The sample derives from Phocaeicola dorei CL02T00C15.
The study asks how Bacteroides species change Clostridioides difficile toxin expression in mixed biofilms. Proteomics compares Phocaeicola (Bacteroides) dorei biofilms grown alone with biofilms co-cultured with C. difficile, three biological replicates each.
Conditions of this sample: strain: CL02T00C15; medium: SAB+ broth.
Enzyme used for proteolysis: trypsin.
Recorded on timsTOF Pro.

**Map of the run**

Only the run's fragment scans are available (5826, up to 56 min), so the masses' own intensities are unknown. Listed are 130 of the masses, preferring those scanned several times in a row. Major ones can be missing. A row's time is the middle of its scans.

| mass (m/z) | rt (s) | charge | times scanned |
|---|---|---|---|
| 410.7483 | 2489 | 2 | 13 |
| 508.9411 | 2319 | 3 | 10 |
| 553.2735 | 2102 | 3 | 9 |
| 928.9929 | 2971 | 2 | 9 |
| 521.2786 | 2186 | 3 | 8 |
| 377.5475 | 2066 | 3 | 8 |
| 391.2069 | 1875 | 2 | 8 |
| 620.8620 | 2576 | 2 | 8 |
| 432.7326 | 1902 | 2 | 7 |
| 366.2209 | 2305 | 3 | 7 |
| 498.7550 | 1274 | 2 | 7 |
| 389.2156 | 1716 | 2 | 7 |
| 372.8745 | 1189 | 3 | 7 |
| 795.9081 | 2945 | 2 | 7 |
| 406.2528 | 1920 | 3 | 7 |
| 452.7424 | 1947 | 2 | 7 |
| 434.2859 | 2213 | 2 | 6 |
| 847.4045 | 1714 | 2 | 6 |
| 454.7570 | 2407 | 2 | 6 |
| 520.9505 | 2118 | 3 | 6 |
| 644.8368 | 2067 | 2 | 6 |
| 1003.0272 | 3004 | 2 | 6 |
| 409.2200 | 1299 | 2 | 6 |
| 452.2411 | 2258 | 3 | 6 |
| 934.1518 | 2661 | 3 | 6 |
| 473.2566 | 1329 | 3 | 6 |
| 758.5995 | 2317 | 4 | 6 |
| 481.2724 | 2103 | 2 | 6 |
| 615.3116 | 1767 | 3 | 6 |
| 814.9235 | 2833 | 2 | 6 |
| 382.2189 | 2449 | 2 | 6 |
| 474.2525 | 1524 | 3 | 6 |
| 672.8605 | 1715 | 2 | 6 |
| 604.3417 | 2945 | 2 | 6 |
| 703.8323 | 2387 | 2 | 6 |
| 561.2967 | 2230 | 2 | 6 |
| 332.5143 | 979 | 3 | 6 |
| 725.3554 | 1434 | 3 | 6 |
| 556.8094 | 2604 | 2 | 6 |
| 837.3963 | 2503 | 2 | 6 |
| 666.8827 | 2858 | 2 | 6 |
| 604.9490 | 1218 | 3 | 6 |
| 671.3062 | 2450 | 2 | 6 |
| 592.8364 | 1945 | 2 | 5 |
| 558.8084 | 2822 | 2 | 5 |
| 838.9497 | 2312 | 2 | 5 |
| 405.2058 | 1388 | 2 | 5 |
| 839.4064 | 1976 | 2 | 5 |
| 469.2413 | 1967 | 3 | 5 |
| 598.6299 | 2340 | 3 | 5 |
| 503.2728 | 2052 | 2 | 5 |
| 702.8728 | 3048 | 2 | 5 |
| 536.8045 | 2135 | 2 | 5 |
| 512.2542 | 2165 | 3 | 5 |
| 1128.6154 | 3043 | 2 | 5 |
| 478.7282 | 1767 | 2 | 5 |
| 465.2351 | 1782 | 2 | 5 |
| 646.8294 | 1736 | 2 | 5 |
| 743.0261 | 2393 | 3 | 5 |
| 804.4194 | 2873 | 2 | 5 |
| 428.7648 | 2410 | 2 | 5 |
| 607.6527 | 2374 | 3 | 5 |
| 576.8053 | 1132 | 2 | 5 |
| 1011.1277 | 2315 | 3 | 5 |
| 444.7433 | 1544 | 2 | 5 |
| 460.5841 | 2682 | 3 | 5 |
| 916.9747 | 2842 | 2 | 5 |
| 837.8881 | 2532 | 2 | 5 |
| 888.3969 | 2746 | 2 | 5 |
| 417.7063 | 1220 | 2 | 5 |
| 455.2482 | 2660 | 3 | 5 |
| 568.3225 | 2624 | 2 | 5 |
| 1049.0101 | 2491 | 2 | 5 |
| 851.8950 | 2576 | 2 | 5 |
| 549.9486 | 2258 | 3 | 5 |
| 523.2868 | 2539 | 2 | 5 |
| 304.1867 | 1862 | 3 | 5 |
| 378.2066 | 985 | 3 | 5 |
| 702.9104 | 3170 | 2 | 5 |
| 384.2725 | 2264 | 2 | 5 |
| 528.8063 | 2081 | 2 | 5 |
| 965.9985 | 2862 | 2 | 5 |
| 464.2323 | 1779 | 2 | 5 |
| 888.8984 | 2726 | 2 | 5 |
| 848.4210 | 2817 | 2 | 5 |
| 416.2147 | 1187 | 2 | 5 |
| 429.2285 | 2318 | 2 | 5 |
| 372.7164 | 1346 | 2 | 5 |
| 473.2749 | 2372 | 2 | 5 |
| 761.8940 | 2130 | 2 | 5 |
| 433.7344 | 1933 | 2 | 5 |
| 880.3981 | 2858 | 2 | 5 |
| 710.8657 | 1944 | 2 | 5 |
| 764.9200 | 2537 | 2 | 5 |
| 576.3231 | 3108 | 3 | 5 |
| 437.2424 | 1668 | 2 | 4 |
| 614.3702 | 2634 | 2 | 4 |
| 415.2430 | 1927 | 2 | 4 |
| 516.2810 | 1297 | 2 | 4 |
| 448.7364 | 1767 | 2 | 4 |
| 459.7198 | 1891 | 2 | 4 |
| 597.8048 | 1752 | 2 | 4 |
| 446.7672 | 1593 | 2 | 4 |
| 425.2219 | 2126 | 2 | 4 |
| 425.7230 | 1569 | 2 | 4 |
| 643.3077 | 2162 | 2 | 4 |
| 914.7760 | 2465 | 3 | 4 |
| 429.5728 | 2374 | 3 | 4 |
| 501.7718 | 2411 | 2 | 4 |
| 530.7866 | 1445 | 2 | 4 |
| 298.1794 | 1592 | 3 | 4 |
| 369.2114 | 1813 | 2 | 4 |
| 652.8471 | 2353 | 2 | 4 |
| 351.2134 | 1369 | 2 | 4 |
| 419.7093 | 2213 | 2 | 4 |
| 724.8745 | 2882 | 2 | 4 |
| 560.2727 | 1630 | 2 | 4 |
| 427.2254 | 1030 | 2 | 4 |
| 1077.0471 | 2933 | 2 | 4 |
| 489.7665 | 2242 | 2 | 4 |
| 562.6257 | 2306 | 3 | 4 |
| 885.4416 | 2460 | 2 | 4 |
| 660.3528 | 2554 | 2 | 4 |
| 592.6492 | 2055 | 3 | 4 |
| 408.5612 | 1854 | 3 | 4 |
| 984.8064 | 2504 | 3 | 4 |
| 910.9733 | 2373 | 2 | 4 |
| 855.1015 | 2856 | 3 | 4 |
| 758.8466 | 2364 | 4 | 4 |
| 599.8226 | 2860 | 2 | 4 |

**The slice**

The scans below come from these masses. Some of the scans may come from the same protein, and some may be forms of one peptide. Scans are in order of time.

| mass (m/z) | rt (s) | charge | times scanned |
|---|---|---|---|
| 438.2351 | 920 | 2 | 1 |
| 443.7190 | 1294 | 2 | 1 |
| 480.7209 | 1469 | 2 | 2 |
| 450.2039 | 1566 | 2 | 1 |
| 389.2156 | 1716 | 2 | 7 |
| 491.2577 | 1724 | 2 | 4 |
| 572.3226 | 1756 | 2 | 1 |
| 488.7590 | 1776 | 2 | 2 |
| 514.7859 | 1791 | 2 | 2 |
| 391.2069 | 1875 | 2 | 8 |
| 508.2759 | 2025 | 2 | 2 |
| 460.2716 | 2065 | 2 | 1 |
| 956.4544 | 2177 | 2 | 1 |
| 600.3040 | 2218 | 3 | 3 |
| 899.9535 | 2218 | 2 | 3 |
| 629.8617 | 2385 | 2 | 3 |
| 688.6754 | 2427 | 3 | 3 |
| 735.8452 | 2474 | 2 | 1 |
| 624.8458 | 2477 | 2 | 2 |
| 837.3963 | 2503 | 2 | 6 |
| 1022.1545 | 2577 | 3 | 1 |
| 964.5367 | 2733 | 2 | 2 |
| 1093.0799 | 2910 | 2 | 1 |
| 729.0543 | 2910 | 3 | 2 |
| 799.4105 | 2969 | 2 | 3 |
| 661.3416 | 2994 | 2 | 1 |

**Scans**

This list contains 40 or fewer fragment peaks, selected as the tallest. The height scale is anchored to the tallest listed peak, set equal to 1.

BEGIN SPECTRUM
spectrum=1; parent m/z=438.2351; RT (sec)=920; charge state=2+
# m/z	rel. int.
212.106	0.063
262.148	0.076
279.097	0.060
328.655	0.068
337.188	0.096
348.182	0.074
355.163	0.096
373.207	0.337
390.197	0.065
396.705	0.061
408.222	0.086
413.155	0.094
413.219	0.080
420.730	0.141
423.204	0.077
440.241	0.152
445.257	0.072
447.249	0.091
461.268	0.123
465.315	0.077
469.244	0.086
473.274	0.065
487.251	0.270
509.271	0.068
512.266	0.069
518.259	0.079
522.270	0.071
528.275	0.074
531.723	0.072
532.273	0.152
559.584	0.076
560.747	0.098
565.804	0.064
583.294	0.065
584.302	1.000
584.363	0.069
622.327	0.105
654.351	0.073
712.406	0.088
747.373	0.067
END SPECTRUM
Peak labels: y3+ 373.207; y4-H2O+ 469.244; y4+ 487.251; b5-NH3+ 583.294; y5+ 584.302; y6+ 712.406
Top hit: YKPNPEK, 0.95
Protein: DUF5115 domain-containing protein (E1J06_00675, A0AAX2R146)

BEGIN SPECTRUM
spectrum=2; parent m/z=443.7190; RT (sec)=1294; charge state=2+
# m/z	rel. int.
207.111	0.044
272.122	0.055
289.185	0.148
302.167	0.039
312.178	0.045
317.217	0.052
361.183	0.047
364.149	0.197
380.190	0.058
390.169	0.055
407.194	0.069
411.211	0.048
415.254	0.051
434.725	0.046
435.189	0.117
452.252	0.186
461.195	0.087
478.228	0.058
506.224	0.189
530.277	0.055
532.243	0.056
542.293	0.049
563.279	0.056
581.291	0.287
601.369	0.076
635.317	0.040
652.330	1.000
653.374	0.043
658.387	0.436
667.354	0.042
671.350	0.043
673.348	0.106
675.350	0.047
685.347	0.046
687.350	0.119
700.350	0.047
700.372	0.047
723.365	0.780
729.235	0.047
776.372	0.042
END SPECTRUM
Peak labels: a2+ 207.111; int(AAE) 272.122; y3+ 289.185; int(AEY) 364.149; a4+ 407.194; b4+ 435.189; y4+ 452.252; y5-H2O+ 563.279; y5+ 581.291; y6+ 652.330; y7+ 723.365
Top hit: YAAEYAAK, 0.99
Protein: Small ribosomal subunit protein bS6 (rpsF, A0A076IVA0)

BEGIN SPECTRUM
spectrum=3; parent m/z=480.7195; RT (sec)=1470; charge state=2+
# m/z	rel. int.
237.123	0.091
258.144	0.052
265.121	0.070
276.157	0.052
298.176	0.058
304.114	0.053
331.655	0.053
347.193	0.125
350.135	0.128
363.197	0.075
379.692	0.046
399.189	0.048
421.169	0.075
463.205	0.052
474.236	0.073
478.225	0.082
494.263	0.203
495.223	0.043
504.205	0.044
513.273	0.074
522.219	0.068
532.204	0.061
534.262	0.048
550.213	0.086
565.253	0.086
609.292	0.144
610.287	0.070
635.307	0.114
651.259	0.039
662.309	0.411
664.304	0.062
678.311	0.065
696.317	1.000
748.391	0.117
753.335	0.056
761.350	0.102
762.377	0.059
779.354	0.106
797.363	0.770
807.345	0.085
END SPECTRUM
Peak labels: a2+ 237.123; y2-H2O+ 258.144; b2+ 265.121; y2+ 276.157; int(TSD) 304.114; y3+ 347.193; int(SDF) 350.135; y7++ 399.189; y4+ 494.263; y5+ 609.292; y6-H2O+ 678.311; y6+ 696.317; y7-H2O+ 779.354; y7+ 797.363
Top hit: YTSDFAEK, 0.99
Protein: Thiol peroxidase (tpx, A0A0K2HP10)

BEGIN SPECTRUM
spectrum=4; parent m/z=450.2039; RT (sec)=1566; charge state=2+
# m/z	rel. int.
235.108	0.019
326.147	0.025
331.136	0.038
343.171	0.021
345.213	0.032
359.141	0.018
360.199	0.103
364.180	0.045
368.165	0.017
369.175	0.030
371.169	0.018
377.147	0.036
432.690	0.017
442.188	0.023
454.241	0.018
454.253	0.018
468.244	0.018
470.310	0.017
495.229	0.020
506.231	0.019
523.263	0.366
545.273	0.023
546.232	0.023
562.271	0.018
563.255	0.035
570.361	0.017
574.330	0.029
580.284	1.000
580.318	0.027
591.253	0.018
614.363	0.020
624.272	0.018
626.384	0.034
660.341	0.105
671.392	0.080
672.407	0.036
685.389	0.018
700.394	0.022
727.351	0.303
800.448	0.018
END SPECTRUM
Peak labels: y3-NH3+ 343.171; y3+ 360.199; y6++ 364.180; b4+ 377.147; y4-NH3+ 506.231; y4+ 523.263; y5-NH3+ 563.255; y5+ 580.284; y6+ 727.351
Top hit: GDFGYNAR, 0.99
Protein: Chaperonin GroEL (groL, A0A076J079)

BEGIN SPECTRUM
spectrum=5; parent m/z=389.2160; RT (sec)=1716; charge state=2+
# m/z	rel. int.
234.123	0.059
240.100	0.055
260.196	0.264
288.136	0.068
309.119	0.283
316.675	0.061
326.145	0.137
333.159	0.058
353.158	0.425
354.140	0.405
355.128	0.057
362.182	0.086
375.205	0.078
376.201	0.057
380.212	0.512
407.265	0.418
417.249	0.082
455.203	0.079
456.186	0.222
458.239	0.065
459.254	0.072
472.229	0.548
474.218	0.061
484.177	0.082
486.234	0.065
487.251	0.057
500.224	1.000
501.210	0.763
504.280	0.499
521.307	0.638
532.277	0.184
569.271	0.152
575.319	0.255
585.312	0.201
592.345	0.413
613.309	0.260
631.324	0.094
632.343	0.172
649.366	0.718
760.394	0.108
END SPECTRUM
Peak labels: -
Top hit: no reliable match

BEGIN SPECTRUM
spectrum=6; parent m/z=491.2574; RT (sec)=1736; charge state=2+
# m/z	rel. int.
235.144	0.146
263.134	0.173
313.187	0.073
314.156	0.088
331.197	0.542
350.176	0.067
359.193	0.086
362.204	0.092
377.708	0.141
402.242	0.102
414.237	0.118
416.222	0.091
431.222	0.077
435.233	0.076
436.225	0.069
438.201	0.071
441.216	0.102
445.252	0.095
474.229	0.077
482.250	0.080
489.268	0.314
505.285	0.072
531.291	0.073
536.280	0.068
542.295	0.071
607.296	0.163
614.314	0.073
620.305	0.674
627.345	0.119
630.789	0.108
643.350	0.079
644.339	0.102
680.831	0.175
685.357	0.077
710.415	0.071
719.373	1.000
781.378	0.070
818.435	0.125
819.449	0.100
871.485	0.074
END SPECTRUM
Peak labels: a2+ 235.144; b2+ 263.134; y3-H2O+ 313.187; y3+ 331.197; b3+ 362.204; y4+ 402.242; p-H2O++ 482.250; y5+ 489.268; y6+ 620.305; y7+ 719.373; y8+ 818.435
Top hit: YVVMSAPSK, 0.99
Protein: Glyceraldehyde-3-phosphate dehydrogenase (gap, A0A076J4V9)

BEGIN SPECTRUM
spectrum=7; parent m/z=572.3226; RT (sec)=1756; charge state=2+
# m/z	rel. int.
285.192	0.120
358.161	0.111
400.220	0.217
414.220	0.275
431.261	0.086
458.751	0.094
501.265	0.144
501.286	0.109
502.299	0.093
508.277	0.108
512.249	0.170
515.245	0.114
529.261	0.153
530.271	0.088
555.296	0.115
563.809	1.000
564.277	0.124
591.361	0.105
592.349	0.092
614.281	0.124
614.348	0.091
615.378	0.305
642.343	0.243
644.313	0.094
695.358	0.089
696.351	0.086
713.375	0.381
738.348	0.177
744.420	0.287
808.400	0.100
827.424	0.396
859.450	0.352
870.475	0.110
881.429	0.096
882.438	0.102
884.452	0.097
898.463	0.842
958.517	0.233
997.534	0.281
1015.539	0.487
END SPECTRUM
Peak labels: b3+ 285.192; int(DEL) 358.161; b4+ 400.220; b8++ 414.220; y4+ 431.261; a5+ 501.265; y5+ 502.299; y10++ 508.277; b5+ 529.261; p-NH3++ 563.809; a6+ 614.348; y6+ 615.378; b6+ 642.343; b7-NH3+ 696.351; b7+ 713.375; y7+ 744.420; b8+ 827.424; y8+ 859.450; b9-NH3+ 881.429; b9-NH3+ isotope 882.438; b9+ 898.463; y9+ 958.517; b10+ 997.534; y10+ 1015.539
Top hit: KGVDELANAVK, 0.99
Protein: Chaperonin GroEL (groL, A0A076J079)

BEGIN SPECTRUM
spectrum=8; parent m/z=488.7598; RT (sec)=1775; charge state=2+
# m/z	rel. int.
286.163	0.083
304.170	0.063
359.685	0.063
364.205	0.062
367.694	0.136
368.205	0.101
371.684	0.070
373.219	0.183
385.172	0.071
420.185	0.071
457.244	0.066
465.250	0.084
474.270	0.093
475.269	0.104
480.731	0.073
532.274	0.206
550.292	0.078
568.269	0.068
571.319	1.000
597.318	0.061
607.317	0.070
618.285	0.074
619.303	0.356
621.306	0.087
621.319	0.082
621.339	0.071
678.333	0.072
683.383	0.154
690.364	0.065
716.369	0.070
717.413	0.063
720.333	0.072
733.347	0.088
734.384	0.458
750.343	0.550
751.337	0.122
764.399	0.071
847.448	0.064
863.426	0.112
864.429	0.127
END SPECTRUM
Peak labels: y5++ 286.163; y6++ 367.694; y3+ 373.219; y4-NH3+ 457.244; y4+ 474.270; y5+ 571.319; y6-H2O+ 716.369; y6+ 734.384; y7+ 863.426
Top hit: LEYPTPTR, 0.99
Protein: Glutamate decarboxylase (CE91St7_43000, A0AA37KL58)

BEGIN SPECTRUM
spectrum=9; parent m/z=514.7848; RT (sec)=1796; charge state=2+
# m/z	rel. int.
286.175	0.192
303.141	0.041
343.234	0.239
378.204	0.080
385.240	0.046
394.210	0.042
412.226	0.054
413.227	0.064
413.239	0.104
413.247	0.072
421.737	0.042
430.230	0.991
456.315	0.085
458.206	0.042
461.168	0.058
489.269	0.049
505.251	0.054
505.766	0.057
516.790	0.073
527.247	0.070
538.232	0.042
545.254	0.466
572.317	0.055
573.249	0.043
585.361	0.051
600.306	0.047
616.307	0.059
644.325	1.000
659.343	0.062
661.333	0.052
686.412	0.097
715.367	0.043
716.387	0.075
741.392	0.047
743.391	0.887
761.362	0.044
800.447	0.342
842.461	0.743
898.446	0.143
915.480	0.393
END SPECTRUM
Peak labels: b3+ 286.175; b4+ 385.240; y4-H2O+ 412.226; y8-NH3++ 413.227; int(VVVD) 413.239; y8++ 421.737; y4+ 430.230; y5-H2O+ 527.247; y5+ 545.254; y6+ 644.325; y7+ 743.391; y8+ 842.461
Top hit: SVVVVDPEGK, 0.99
Protein: Thiol peroxidase (tpx, A0A0K2HP10)
Looks chimeric with: IDNTEIPVK, charge 2, m/z 514.79; its peaks: y3+ 343.234; y4+ 456.315; b5+ 573.249; y5+ 585.361; y7+ 800.447; y8+ 915.480

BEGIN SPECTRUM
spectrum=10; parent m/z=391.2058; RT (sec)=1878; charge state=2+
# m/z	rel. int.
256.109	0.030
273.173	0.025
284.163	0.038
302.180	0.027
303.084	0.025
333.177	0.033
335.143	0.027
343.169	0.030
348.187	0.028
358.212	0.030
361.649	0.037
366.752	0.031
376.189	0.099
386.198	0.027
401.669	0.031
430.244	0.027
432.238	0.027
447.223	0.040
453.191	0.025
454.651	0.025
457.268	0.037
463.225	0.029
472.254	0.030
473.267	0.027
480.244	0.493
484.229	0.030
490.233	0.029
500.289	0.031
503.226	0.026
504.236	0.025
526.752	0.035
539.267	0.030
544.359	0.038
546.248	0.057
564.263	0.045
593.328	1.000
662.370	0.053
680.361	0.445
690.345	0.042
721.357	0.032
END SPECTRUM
Peak labels: b3-H2O+ 284.163; y3+ 333.177; int(IFD) 376.189; int(IFDA) 447.223; y4+ 480.244; b5-H2O+ 546.248; b5+ 564.263; y5+ 593.328; y6+ 680.361
Top hit: TSIFDAK, 0.98
Protein: Glyceraldehyde-3-phosphate dehydrogenase (gap, A0A076J4V9)

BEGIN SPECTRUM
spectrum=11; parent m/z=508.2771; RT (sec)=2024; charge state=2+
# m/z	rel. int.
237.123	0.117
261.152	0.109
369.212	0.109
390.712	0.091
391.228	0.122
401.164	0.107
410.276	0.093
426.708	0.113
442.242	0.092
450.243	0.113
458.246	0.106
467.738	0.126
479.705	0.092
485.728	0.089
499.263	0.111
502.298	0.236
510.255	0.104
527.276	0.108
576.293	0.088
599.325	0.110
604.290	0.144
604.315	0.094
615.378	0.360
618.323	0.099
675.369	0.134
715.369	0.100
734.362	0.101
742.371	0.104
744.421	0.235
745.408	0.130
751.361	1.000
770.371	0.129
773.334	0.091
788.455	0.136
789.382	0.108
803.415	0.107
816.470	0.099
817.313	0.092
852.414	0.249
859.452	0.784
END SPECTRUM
Against scan 7, the neutral mass is about 128.09 Da lighter. Recurring here: that scan's y5+, y6+, y7+ and y8+. Moved by the same mass: scan 7's b5+ to 401.164 (b4+ here), b9+ to 770.371 (b8+ here).
Peak labels: b4+ 401.164; p-H2O++ 499.263; y5+ 502.298; y6+ 615.378; a8+ 742.371; y7+ 744.421; b8+ 770.371; b9-NH3+ 852.414; y8+ 859.452
Top hit: GVDELANAVK, 0.99
Protein: Chaperonin GroEL (groL, A0A076J079)

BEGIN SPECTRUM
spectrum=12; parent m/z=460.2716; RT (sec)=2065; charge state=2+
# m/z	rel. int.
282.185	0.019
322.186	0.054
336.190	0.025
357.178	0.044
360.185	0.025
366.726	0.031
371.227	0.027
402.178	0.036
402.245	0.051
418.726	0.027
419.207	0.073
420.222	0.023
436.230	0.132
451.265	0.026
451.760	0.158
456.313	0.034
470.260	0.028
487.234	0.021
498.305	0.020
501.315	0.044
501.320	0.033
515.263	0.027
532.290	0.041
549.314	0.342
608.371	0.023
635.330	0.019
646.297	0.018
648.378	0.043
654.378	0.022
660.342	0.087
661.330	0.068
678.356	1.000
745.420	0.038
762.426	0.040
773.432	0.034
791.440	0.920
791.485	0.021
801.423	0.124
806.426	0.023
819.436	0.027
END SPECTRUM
Peak labels: y2+ 322.186; int(EIN) 357.178; b3+ 371.227; y3-NH3+ 419.207; y3+ 436.230; p-H2O++ 451.265; p-NH3++ 451.760; int(LEIN) 470.260; y4-NH3+ 532.290; y4+ 549.314; y5-H2O+ 660.342; y5-NH3+ 661.330; y5+ 678.356; b6+ 745.420; y6-H2O+ 773.432; y6+ 791.440
Top hit: KLEINFR, 0.99
Protein: Small ribosomal subunit protein bS6 (rpsF, A0A076IVA0)

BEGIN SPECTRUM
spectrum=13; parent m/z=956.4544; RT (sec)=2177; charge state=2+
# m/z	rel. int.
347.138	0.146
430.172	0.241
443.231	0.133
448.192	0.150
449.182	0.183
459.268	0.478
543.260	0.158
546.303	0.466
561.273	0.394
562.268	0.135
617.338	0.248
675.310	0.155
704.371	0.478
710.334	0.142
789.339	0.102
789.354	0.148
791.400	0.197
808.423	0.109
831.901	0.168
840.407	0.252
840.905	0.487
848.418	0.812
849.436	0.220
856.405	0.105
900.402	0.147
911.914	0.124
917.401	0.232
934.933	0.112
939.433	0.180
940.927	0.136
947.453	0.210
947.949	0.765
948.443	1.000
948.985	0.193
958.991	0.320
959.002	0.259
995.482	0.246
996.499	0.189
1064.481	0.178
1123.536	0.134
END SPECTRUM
Peak labels: b3+ 347.138; b4-H2O+ 430.172; b4+ 448.192; y4+ 459.268; b5-H2O+ 543.260; y5+ 546.303; b5+ 561.273; y11++ 562.268; y6+ 617.338; b6+ 675.310; y7+ 704.371; b7+ 789.354; y8+ 791.400; y16-NH3++ 831.901; y16++ 840.407; y16++ isotope 840.905; y9+ 848.418; b8-NH3+ 900.402; b8+ 917.401; p-H2O++ 947.453; p-NH3++ 947.949; p-NH3++ isotope 948.443; y10+ 995.482; b9+ 1064.481; y11+ 1123.536
Top hit: TMNTLNNQFGSSASGLNR, 0.99
Protein: Uncharacterized protein (GKD17_04985, A0A858XJP8)

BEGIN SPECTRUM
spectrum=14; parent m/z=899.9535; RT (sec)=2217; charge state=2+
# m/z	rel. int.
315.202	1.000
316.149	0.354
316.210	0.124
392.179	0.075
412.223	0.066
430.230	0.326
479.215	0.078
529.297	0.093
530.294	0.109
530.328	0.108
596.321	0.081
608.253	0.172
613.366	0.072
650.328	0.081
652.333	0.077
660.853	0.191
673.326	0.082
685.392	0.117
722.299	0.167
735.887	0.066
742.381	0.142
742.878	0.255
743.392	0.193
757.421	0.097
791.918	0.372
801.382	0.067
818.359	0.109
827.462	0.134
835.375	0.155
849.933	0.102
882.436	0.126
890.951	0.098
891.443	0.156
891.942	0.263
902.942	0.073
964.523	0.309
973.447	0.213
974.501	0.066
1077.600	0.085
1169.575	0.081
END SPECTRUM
Peak labels: y3+ 315.202; b3+ 316.149; int(VYE) 392.179; y4-H2O+ 412.223; y4+ 430.230; b4+ 479.215; y5+ 529.297; y11-H2O++ 530.294; y12++ 596.321; b5+ 608.253; y13-NH3++ 652.333; y13++ 660.853; y7+ 685.392; b6+ 722.299; y14++ 742.381; y14++ isotope 742.878; y15++ 791.918; b7-NH3+ 818.359; y9+ 827.462; b7+ 835.375; p-H2O++ 890.951; p-NH3++ 891.443; p-NH3++ isotope 891.942; y10+ 964.523; y11+ 1077.600
Top hit: TDVYENLHAAGVVDPAK, 0.99
Protein: Chaperonin GroEL (groL, A0A076J079)

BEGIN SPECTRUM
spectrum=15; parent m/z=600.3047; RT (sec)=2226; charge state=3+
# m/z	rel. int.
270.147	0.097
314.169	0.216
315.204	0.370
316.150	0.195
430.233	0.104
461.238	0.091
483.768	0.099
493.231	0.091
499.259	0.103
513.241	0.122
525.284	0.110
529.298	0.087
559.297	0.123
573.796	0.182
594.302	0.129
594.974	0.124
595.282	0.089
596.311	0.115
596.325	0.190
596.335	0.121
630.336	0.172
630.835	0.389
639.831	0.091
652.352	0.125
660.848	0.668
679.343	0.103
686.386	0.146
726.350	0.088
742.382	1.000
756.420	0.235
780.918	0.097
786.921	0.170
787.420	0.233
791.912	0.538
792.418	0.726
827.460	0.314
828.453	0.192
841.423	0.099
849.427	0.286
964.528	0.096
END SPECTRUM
The same neutral mass as scan 14, at another charge and at about the same time. Recurring here: scan 14's y4+, y5+, y9+, y10+, y12++, y13++, y14++ and y15++.
Peak labels: int(VVD) 314.169; y3+ 315.204; b3+ 316.150; y4+ 430.233; b9-H2O++ 513.241; y5+ 529.298; p-H2O+++ 594.302; y12++ 596.325; y13++ 660.848; y14++ 742.382; y8+ 756.420; y15++ 791.912; y15++ isotope 792.418; y9+ 827.460; y16++ 849.427; y10+ 964.528
Top hit: TDVYENLHAAGVVDPAK, 0.99
Protein: Chaperonin GroEL (groL, A0A076J079)

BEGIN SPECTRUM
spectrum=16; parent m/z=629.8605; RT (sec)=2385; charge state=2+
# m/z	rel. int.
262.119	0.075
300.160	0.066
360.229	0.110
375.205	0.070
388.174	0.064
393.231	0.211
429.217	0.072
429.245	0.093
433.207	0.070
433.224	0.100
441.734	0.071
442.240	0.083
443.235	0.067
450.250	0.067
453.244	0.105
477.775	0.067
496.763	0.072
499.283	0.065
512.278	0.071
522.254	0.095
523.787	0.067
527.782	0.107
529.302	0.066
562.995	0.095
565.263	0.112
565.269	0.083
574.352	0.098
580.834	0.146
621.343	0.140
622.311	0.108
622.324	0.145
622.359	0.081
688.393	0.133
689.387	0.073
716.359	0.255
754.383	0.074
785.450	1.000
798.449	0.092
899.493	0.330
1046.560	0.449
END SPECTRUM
Peak labels: int(FN) 262.119; b3+ 360.229; int(IFN) 375.205; y8++ 393.231; y9-NH3++ 441.734; y9++ 450.250; y10++ 523.787; y6+ 574.352; p-NH3++ 621.343; y7+ 688.393; y8+ 785.450; y9+ 899.493; y10+ 1046.560
Top hit: VIFNPNTGGIVK, 0.90
Protein: DUF4831 domain-containing protein (CE91St7_19510, A0A076ISK2)

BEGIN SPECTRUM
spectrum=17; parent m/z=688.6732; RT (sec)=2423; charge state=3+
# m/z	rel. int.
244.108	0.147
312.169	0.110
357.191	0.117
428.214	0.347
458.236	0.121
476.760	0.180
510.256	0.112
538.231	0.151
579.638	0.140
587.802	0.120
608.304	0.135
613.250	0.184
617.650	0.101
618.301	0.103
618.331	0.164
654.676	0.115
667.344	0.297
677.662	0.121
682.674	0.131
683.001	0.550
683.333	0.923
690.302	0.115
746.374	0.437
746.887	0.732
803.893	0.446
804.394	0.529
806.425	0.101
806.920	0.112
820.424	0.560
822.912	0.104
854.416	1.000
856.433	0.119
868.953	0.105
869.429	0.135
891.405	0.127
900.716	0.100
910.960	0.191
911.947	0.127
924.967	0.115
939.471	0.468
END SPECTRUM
Peak labels: b2+ 244.108; b3+ 357.191; y8-H2O++ 428.214; b4+ 458.236; y11++ 587.802; p-CH4SO+++ 667.344; p-H2O+++ 682.674; p-NH3+++ 683.001; p-NH3+++ isotope 683.333; y14++ 746.374; y15++ 803.893; y15++ isotope 804.394; y16++ 854.416; y17++ 910.960; y18++ 939.471
Top hit: WGITDGLM(ox)TTVHSTTATQK, 0.90
Protein: Glyceraldehyde-3-phosphate dehydrogenase (gap, A0A076J4V9)

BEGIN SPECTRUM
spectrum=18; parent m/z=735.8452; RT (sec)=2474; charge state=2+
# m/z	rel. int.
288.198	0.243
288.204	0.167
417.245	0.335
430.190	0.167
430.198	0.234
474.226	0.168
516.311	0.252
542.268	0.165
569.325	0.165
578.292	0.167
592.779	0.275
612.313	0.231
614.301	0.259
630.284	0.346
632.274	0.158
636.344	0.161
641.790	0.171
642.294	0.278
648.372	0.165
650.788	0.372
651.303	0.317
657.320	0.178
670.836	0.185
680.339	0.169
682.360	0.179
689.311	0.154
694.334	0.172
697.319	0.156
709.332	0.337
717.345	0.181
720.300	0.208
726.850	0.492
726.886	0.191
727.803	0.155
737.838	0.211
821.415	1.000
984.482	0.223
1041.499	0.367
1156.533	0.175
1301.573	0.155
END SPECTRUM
Peak labels: y2+ 288.204; y3+ 417.245; b5+ 430.190; y4+ 516.311; b7-H2O+ 632.274; y12-H2O++ 641.790; y12-NH3++ 642.294; y12++ 650.788; p-H2O++ 726.850; y7+ 821.415; y8+ 984.482; y9+ 1041.499; y10+ 1156.533
Top hit: GIGSDGYSSMVELR, 0.99
Protein: LptE family protein (CE91St7_29210, A0A076ILQ2)

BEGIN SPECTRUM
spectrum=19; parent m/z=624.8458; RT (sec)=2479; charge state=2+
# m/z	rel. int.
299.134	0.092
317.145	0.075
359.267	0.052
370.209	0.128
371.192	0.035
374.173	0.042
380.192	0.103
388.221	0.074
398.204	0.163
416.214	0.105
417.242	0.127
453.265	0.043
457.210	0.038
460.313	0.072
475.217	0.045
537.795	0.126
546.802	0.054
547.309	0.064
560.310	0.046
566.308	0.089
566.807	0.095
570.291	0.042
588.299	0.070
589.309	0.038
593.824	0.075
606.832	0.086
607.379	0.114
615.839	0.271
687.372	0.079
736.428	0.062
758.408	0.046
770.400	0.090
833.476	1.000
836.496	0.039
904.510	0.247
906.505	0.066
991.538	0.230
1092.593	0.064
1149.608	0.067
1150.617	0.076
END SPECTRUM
Peak labels: int(GTSA) 317.145; y3+ 359.267; int(PEF) 374.173; a5+ 388.221; b5-H2O+ 398.204; b5+ 416.214; y7++ 417.242; y4+ 460.313; int(PEFT) 475.217; y10-H2O++ 537.795; y10++ 546.802; y10++ isotope 547.309; y11-H2O++ 566.308; y11-NH3++ 566.807; int(PEFTL) 588.299; y5+ 607.379; p-H2O++ 615.839; int(PEFTLV) 687.372; y6+ 736.428; y7+ 833.476; y8+ 904.510; y9+ 991.538; y10+ 1092.593; y11+ 1149.608; y11+ isotope 1150.617
Top hit: VGTSAPEFTLVK, 0.99
Protein: Thiol peroxidase (tpx, A0A0K2HP10)

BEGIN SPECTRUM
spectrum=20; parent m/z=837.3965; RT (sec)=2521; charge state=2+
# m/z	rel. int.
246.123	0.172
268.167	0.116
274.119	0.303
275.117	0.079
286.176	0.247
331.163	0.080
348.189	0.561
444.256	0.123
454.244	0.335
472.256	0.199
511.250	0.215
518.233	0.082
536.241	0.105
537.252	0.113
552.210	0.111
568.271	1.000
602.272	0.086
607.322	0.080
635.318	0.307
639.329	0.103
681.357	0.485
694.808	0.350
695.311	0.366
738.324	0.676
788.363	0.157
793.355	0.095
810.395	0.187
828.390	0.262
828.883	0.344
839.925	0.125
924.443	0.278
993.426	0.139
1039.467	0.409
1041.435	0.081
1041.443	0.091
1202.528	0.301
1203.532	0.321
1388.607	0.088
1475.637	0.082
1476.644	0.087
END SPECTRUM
Peak labels: int(SW-CO) 246.123; b3-H2O+ 268.167; int(SW) 274.119; b3+ 286.176; y3-NH3+ 331.163; y3+ 348.189; b4-H2O+ 454.244; b4+ 472.256; y4+ 511.250; int(SWYD) 552.210; y5+ 568.271; a5+ 607.322; b5+ 635.318; y6+ 681.357; y11++ 694.808; y11++ isotope 695.311; y12++ 738.324; y7+ 810.395; p-H2O++ 828.390; p-NH3++ 828.883; y8+ 924.443; b8+ 993.426; y9+ 1039.467; y10+ 1202.528; y10+ isotope 1203.532; y11+ 1388.607; y12+ 1475.637; y12+ isotope 1476.644
Top hit: VVSWYDNEIGYSNK, 0.99
Protein: Glyceraldehyde-3-phosphate dehydrogenase (gap, A0A076J4V9)

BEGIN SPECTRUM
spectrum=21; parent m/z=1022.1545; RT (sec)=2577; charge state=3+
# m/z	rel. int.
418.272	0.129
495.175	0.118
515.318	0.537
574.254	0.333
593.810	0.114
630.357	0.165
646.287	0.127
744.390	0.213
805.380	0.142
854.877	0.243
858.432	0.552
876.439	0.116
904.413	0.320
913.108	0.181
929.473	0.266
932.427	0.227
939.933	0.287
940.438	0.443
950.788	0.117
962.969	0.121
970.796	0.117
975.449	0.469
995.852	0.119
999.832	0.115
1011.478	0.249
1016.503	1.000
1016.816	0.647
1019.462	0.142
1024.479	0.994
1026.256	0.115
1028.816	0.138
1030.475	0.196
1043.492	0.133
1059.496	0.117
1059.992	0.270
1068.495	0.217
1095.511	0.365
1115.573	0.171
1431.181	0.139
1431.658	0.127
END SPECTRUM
Peak labels: y4+ 418.272; y5+ 515.318; y12++ 593.810; b6+ 646.287; y7+ 744.390; b15++ 854.877; y8+ 858.432; b16++ 904.413; y9+ 929.473; b17++ 939.933; b17++ isotope 940.438; b18++ 975.449; y10+ 1016.503; b20-H2O++ 1059.496; b20-NH3++ 1059.992; b20++ 1068.495; b21-NH3++ 1095.511; y11+ 1115.573; b27++ 1431.181
Top hit: SQAEMVGDNYDKIEQVAAVSANNDPTIGK, 0.90
Protein: Chaperonin GroEL (groL, A0A076J079)

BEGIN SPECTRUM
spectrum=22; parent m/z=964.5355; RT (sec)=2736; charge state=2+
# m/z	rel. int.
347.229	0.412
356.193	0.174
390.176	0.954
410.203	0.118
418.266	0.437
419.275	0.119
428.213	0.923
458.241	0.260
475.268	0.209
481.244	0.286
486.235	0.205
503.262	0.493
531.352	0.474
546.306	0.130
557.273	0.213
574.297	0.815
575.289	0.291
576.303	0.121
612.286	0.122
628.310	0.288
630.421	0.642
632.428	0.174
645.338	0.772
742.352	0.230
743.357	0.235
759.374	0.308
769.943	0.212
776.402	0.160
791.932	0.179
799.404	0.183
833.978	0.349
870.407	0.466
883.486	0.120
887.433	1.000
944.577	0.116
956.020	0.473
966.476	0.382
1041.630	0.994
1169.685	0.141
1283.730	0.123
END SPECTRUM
Peak labels: y3+ 347.229; int(NQL) 356.193; b3+ 390.176; y4+ 418.266; a4+ 475.268; b4-NH3+ 486.235; b4+ 503.262; y5+ 531.352; a5+ 546.306; b5-NH3+ 557.273; b5+ 574.297; b6-NH3+ 628.310; y6+ 630.421; b6+ 645.338; b7-NH3+ 742.352; b7+ 759.374; y15++ 769.943; y16++ 833.978; b8-NH3+ 870.407; b8+ 887.433; y9+ 944.577; p-NH3++ 956.020; b9-H2O+ 966.476; y10+ 1041.630; y11+ 1169.685; y12+ 1283.730
Top hit: FNQLAANQPNTVVLAISK, 0.99
Protein: Thiol peroxidase (tpx, A0A0K2HP10)

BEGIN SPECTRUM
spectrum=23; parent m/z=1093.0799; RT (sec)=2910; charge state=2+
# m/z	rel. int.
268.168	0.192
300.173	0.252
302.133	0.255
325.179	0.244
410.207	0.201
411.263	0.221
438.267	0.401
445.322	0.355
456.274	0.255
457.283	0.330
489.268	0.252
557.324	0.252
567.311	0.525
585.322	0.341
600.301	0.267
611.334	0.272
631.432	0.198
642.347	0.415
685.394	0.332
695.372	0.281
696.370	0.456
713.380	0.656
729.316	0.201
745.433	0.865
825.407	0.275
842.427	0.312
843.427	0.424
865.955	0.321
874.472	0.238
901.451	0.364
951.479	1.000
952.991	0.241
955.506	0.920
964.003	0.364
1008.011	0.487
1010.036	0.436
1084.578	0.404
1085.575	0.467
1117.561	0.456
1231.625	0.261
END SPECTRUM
Peak labels: int(TAE) 302.133; b5-H2O+ 438.267; a6+ 557.324; b6-H2O+ 567.311; b6+ 585.322; b7+ 642.347; b8-H2O+ 695.372; b8+ 713.380; y6+ 745.433; b9+ 842.427; y7+ 874.472; y17++ 951.479; b10+ 955.506; y9+ 1117.561
Top hit: GILTAEGAEIINEENWGLKK, 0.99
Protein: Small ribosomal subunit protein bS6 (rpsF, A0A076IVA0)

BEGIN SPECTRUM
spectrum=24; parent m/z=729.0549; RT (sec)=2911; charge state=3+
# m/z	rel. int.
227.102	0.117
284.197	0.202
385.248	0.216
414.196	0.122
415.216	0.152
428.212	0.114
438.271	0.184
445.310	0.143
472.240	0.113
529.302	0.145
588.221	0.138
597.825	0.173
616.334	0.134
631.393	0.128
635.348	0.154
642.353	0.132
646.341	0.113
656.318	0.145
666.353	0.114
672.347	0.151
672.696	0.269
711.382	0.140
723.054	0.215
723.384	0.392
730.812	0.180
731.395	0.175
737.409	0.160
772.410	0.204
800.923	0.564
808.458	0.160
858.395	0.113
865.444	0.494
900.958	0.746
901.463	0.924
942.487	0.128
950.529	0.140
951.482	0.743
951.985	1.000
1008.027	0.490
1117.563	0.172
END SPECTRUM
Same neutral mass as scan 23, in a different charge state and at about the same time. Recurring here: that scan's b7+, y9+ and y17++.
Peak labels: b3+ 284.197; b4+ 385.248; int(LTAE) 415.216; b5-H2O+ 438.271; y4+ 445.310; y5+ 631.393; b7+ 642.353; p-H2O+++ 723.054; p-NH3+++ 723.384; y13++ 772.410; y14++ 800.923; y15++ 865.444; y16++ 900.958; y16++ isotope 901.463; y17-H2O++ 942.487; y17++ 951.482; y17++ isotope 951.985; y18++ 1008.027; y9+ 1117.563
Top hit: GILTAEGAEIINEENWGLKK, 0.90
Protein: Small ribosomal subunit protein bS6 (rpsF, A0A076IVA0)

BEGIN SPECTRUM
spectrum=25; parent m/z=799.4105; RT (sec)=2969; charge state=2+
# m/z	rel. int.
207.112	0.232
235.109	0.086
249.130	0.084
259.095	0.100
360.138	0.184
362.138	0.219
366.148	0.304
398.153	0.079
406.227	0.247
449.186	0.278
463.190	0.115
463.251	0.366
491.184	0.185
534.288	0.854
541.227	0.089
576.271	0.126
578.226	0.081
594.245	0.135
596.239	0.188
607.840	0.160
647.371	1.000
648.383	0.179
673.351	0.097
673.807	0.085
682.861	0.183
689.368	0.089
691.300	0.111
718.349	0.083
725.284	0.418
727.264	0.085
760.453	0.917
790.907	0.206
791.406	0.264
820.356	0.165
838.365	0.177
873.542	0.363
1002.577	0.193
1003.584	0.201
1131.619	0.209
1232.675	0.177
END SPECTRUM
Peak labels: a2+ 207.112; b2+ 235.109; int(TEE) 360.138; int(MTE) 362.138; b3+ 366.148; y4+ 406.227; b4-H2O+ 449.186; y5+ 463.251; int(MTEE) 491.184; y6+ 534.288; b5-H2O+ 578.226; b5+ 596.239; y12-H2O++ 607.840; y7+ 647.371; y13-H2O++ 673.351; b6+ 725.284; y8+ 760.453; p-NH3++ 790.907; p-NH3++ isotope 791.406; b7-H2O+ 820.356; b7+ 838.365; y9+ 873.542; y10+ 1002.577; y10+ isotope 1003.584; y11+ 1131.619; y12+ 1232.675
Top hit: SFMTEEILIAGSTAK, 0.99
Protein: DUF4831 domain-containing protein (CE91St7_19510, A0A076ISK2)

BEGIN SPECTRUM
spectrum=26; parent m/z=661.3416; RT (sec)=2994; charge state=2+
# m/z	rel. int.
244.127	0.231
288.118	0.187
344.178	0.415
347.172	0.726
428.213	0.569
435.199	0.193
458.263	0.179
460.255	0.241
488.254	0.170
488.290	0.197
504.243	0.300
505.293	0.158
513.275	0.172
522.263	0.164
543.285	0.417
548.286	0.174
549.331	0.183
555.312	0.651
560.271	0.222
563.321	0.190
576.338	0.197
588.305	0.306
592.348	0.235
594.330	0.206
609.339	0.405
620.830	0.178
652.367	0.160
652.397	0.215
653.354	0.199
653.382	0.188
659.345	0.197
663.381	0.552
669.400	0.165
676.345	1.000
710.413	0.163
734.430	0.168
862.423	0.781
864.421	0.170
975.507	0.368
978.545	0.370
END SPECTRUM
Peak labels: b3+ 347.172; y3+ 435.199; b4+ 460.255; y7++ 488.254; y8-H2O++ 543.285; y4+ 548.286; y5+ 676.345; y6+ 862.423; y7+ 975.507
Top hit: FAQLWQIEMR, 0.99
Protein: Glutamate decarboxylase (CE91St7_43000, A0AA37KL58)

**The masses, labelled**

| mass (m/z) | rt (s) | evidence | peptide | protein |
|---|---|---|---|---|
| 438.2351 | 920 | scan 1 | YKPNPEK | DUF5115 domain-containing protein (A0AAX2R146) |
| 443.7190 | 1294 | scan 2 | YAAEYAAK | rpsF |
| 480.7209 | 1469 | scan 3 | YTSDFAEK | tpx |
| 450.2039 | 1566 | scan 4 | GDFGYNAR | groL |
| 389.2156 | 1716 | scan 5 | unknown | - |
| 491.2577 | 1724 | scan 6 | YVVMSAPSK | gap |
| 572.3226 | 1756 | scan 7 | KGVDELANAVK | groL |
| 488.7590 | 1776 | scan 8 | LEYPTPTR | Glutamate decarboxylase (A0AA37KL58) |
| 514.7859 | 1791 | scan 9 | SVVVVDPEGK | tpx |
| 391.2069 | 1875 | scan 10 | TSIFDAK | gap |
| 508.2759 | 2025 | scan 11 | GVDELANAVK | groL |
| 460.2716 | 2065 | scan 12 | KLEINFR | rpsF |
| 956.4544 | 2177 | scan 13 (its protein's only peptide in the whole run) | TMNTLNNQFGSSASGLNR | Uncharacterized protein (A0A858XJP8) (rests on one peptide) |
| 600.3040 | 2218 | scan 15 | TDVYENLHAAGVVDPAK | groL |
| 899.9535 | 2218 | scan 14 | TDVYENLHAAGVVDPAK | groL |
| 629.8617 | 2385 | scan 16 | VIFNPNTGGIVK | DUF4831 domain-containing protein (A0A076ISK2) |
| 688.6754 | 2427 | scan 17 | WGITDGLM(ox)TTVHSTTATQK | gap |
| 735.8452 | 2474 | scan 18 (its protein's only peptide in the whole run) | GIGSDGYSSMVELR | LptE family protein (A0A076ILQ2) (rests on one peptide) |
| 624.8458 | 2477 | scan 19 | VGTSAPEFTLVK | tpx |
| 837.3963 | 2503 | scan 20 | VVSWYDNEIGYSNK | gap |
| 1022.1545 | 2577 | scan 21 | SQAEMVGDNYDKIEQVAAVSANNDPTIGK | groL |
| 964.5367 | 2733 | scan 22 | FNQLAANQPNTVVLAISK | tpx |
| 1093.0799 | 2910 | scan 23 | GILTAEGAEIINEENWGLKK | rpsF |
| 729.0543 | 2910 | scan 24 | GILTAEGAEIINEENWGLKK | rpsF |
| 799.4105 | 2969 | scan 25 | SFMTEEILIAGSTAK | DUF4831 domain-containing protein (A0A076ISK2) |
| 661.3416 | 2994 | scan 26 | FAQLWQIEMR | Glutamate decarboxylase (A0AA37KL58) |

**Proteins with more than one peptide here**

- Scans 2, 12, 23 and 24: 3 peptides of Small ribosomal subunit protein bS6 (rpsF, A0A076IVA0). These scans cover residues 28-47, 74-80 and 96-103 of its 114 residues.
- Scans 3, 9, 19 and 22: 4 peptides of Thiol peroxidase (tpx, A0A0K2HP10). These scans cover residues 20-31, 67-84, 110-117 and 134-143 of its 167 residues.
- Scans 4, 7, 11, 14, 15 and 21: 5 peptides of Chaperonin GroEL (groL, A0A076J079). These scans cover residues 17-27, 132-160 and 474-498 of its 545 residues.
- Scans 6, 10, 17 and 20: 4 peptides of Glyceraldehyde-3-phosphate dehydrogenase (gap, A0A076J4V9). These scans cover residues 117-125, 168-186, 292-298 and 310-323 of its 336 residues.
- Scans 8 and 26: 2 peptides of Glutamate decarboxylase (CE91St7_43000, A0AA37KL58). These scans cover residues 169-178 and 450-457 of its 482 residues.
- Scans 16 and 25: 2 peptides of DUF4831 domain-containing protein (CE91St7_19510, A0A076ISK2). These scans cover residues 148-162 and 334-345 of its 349 residues.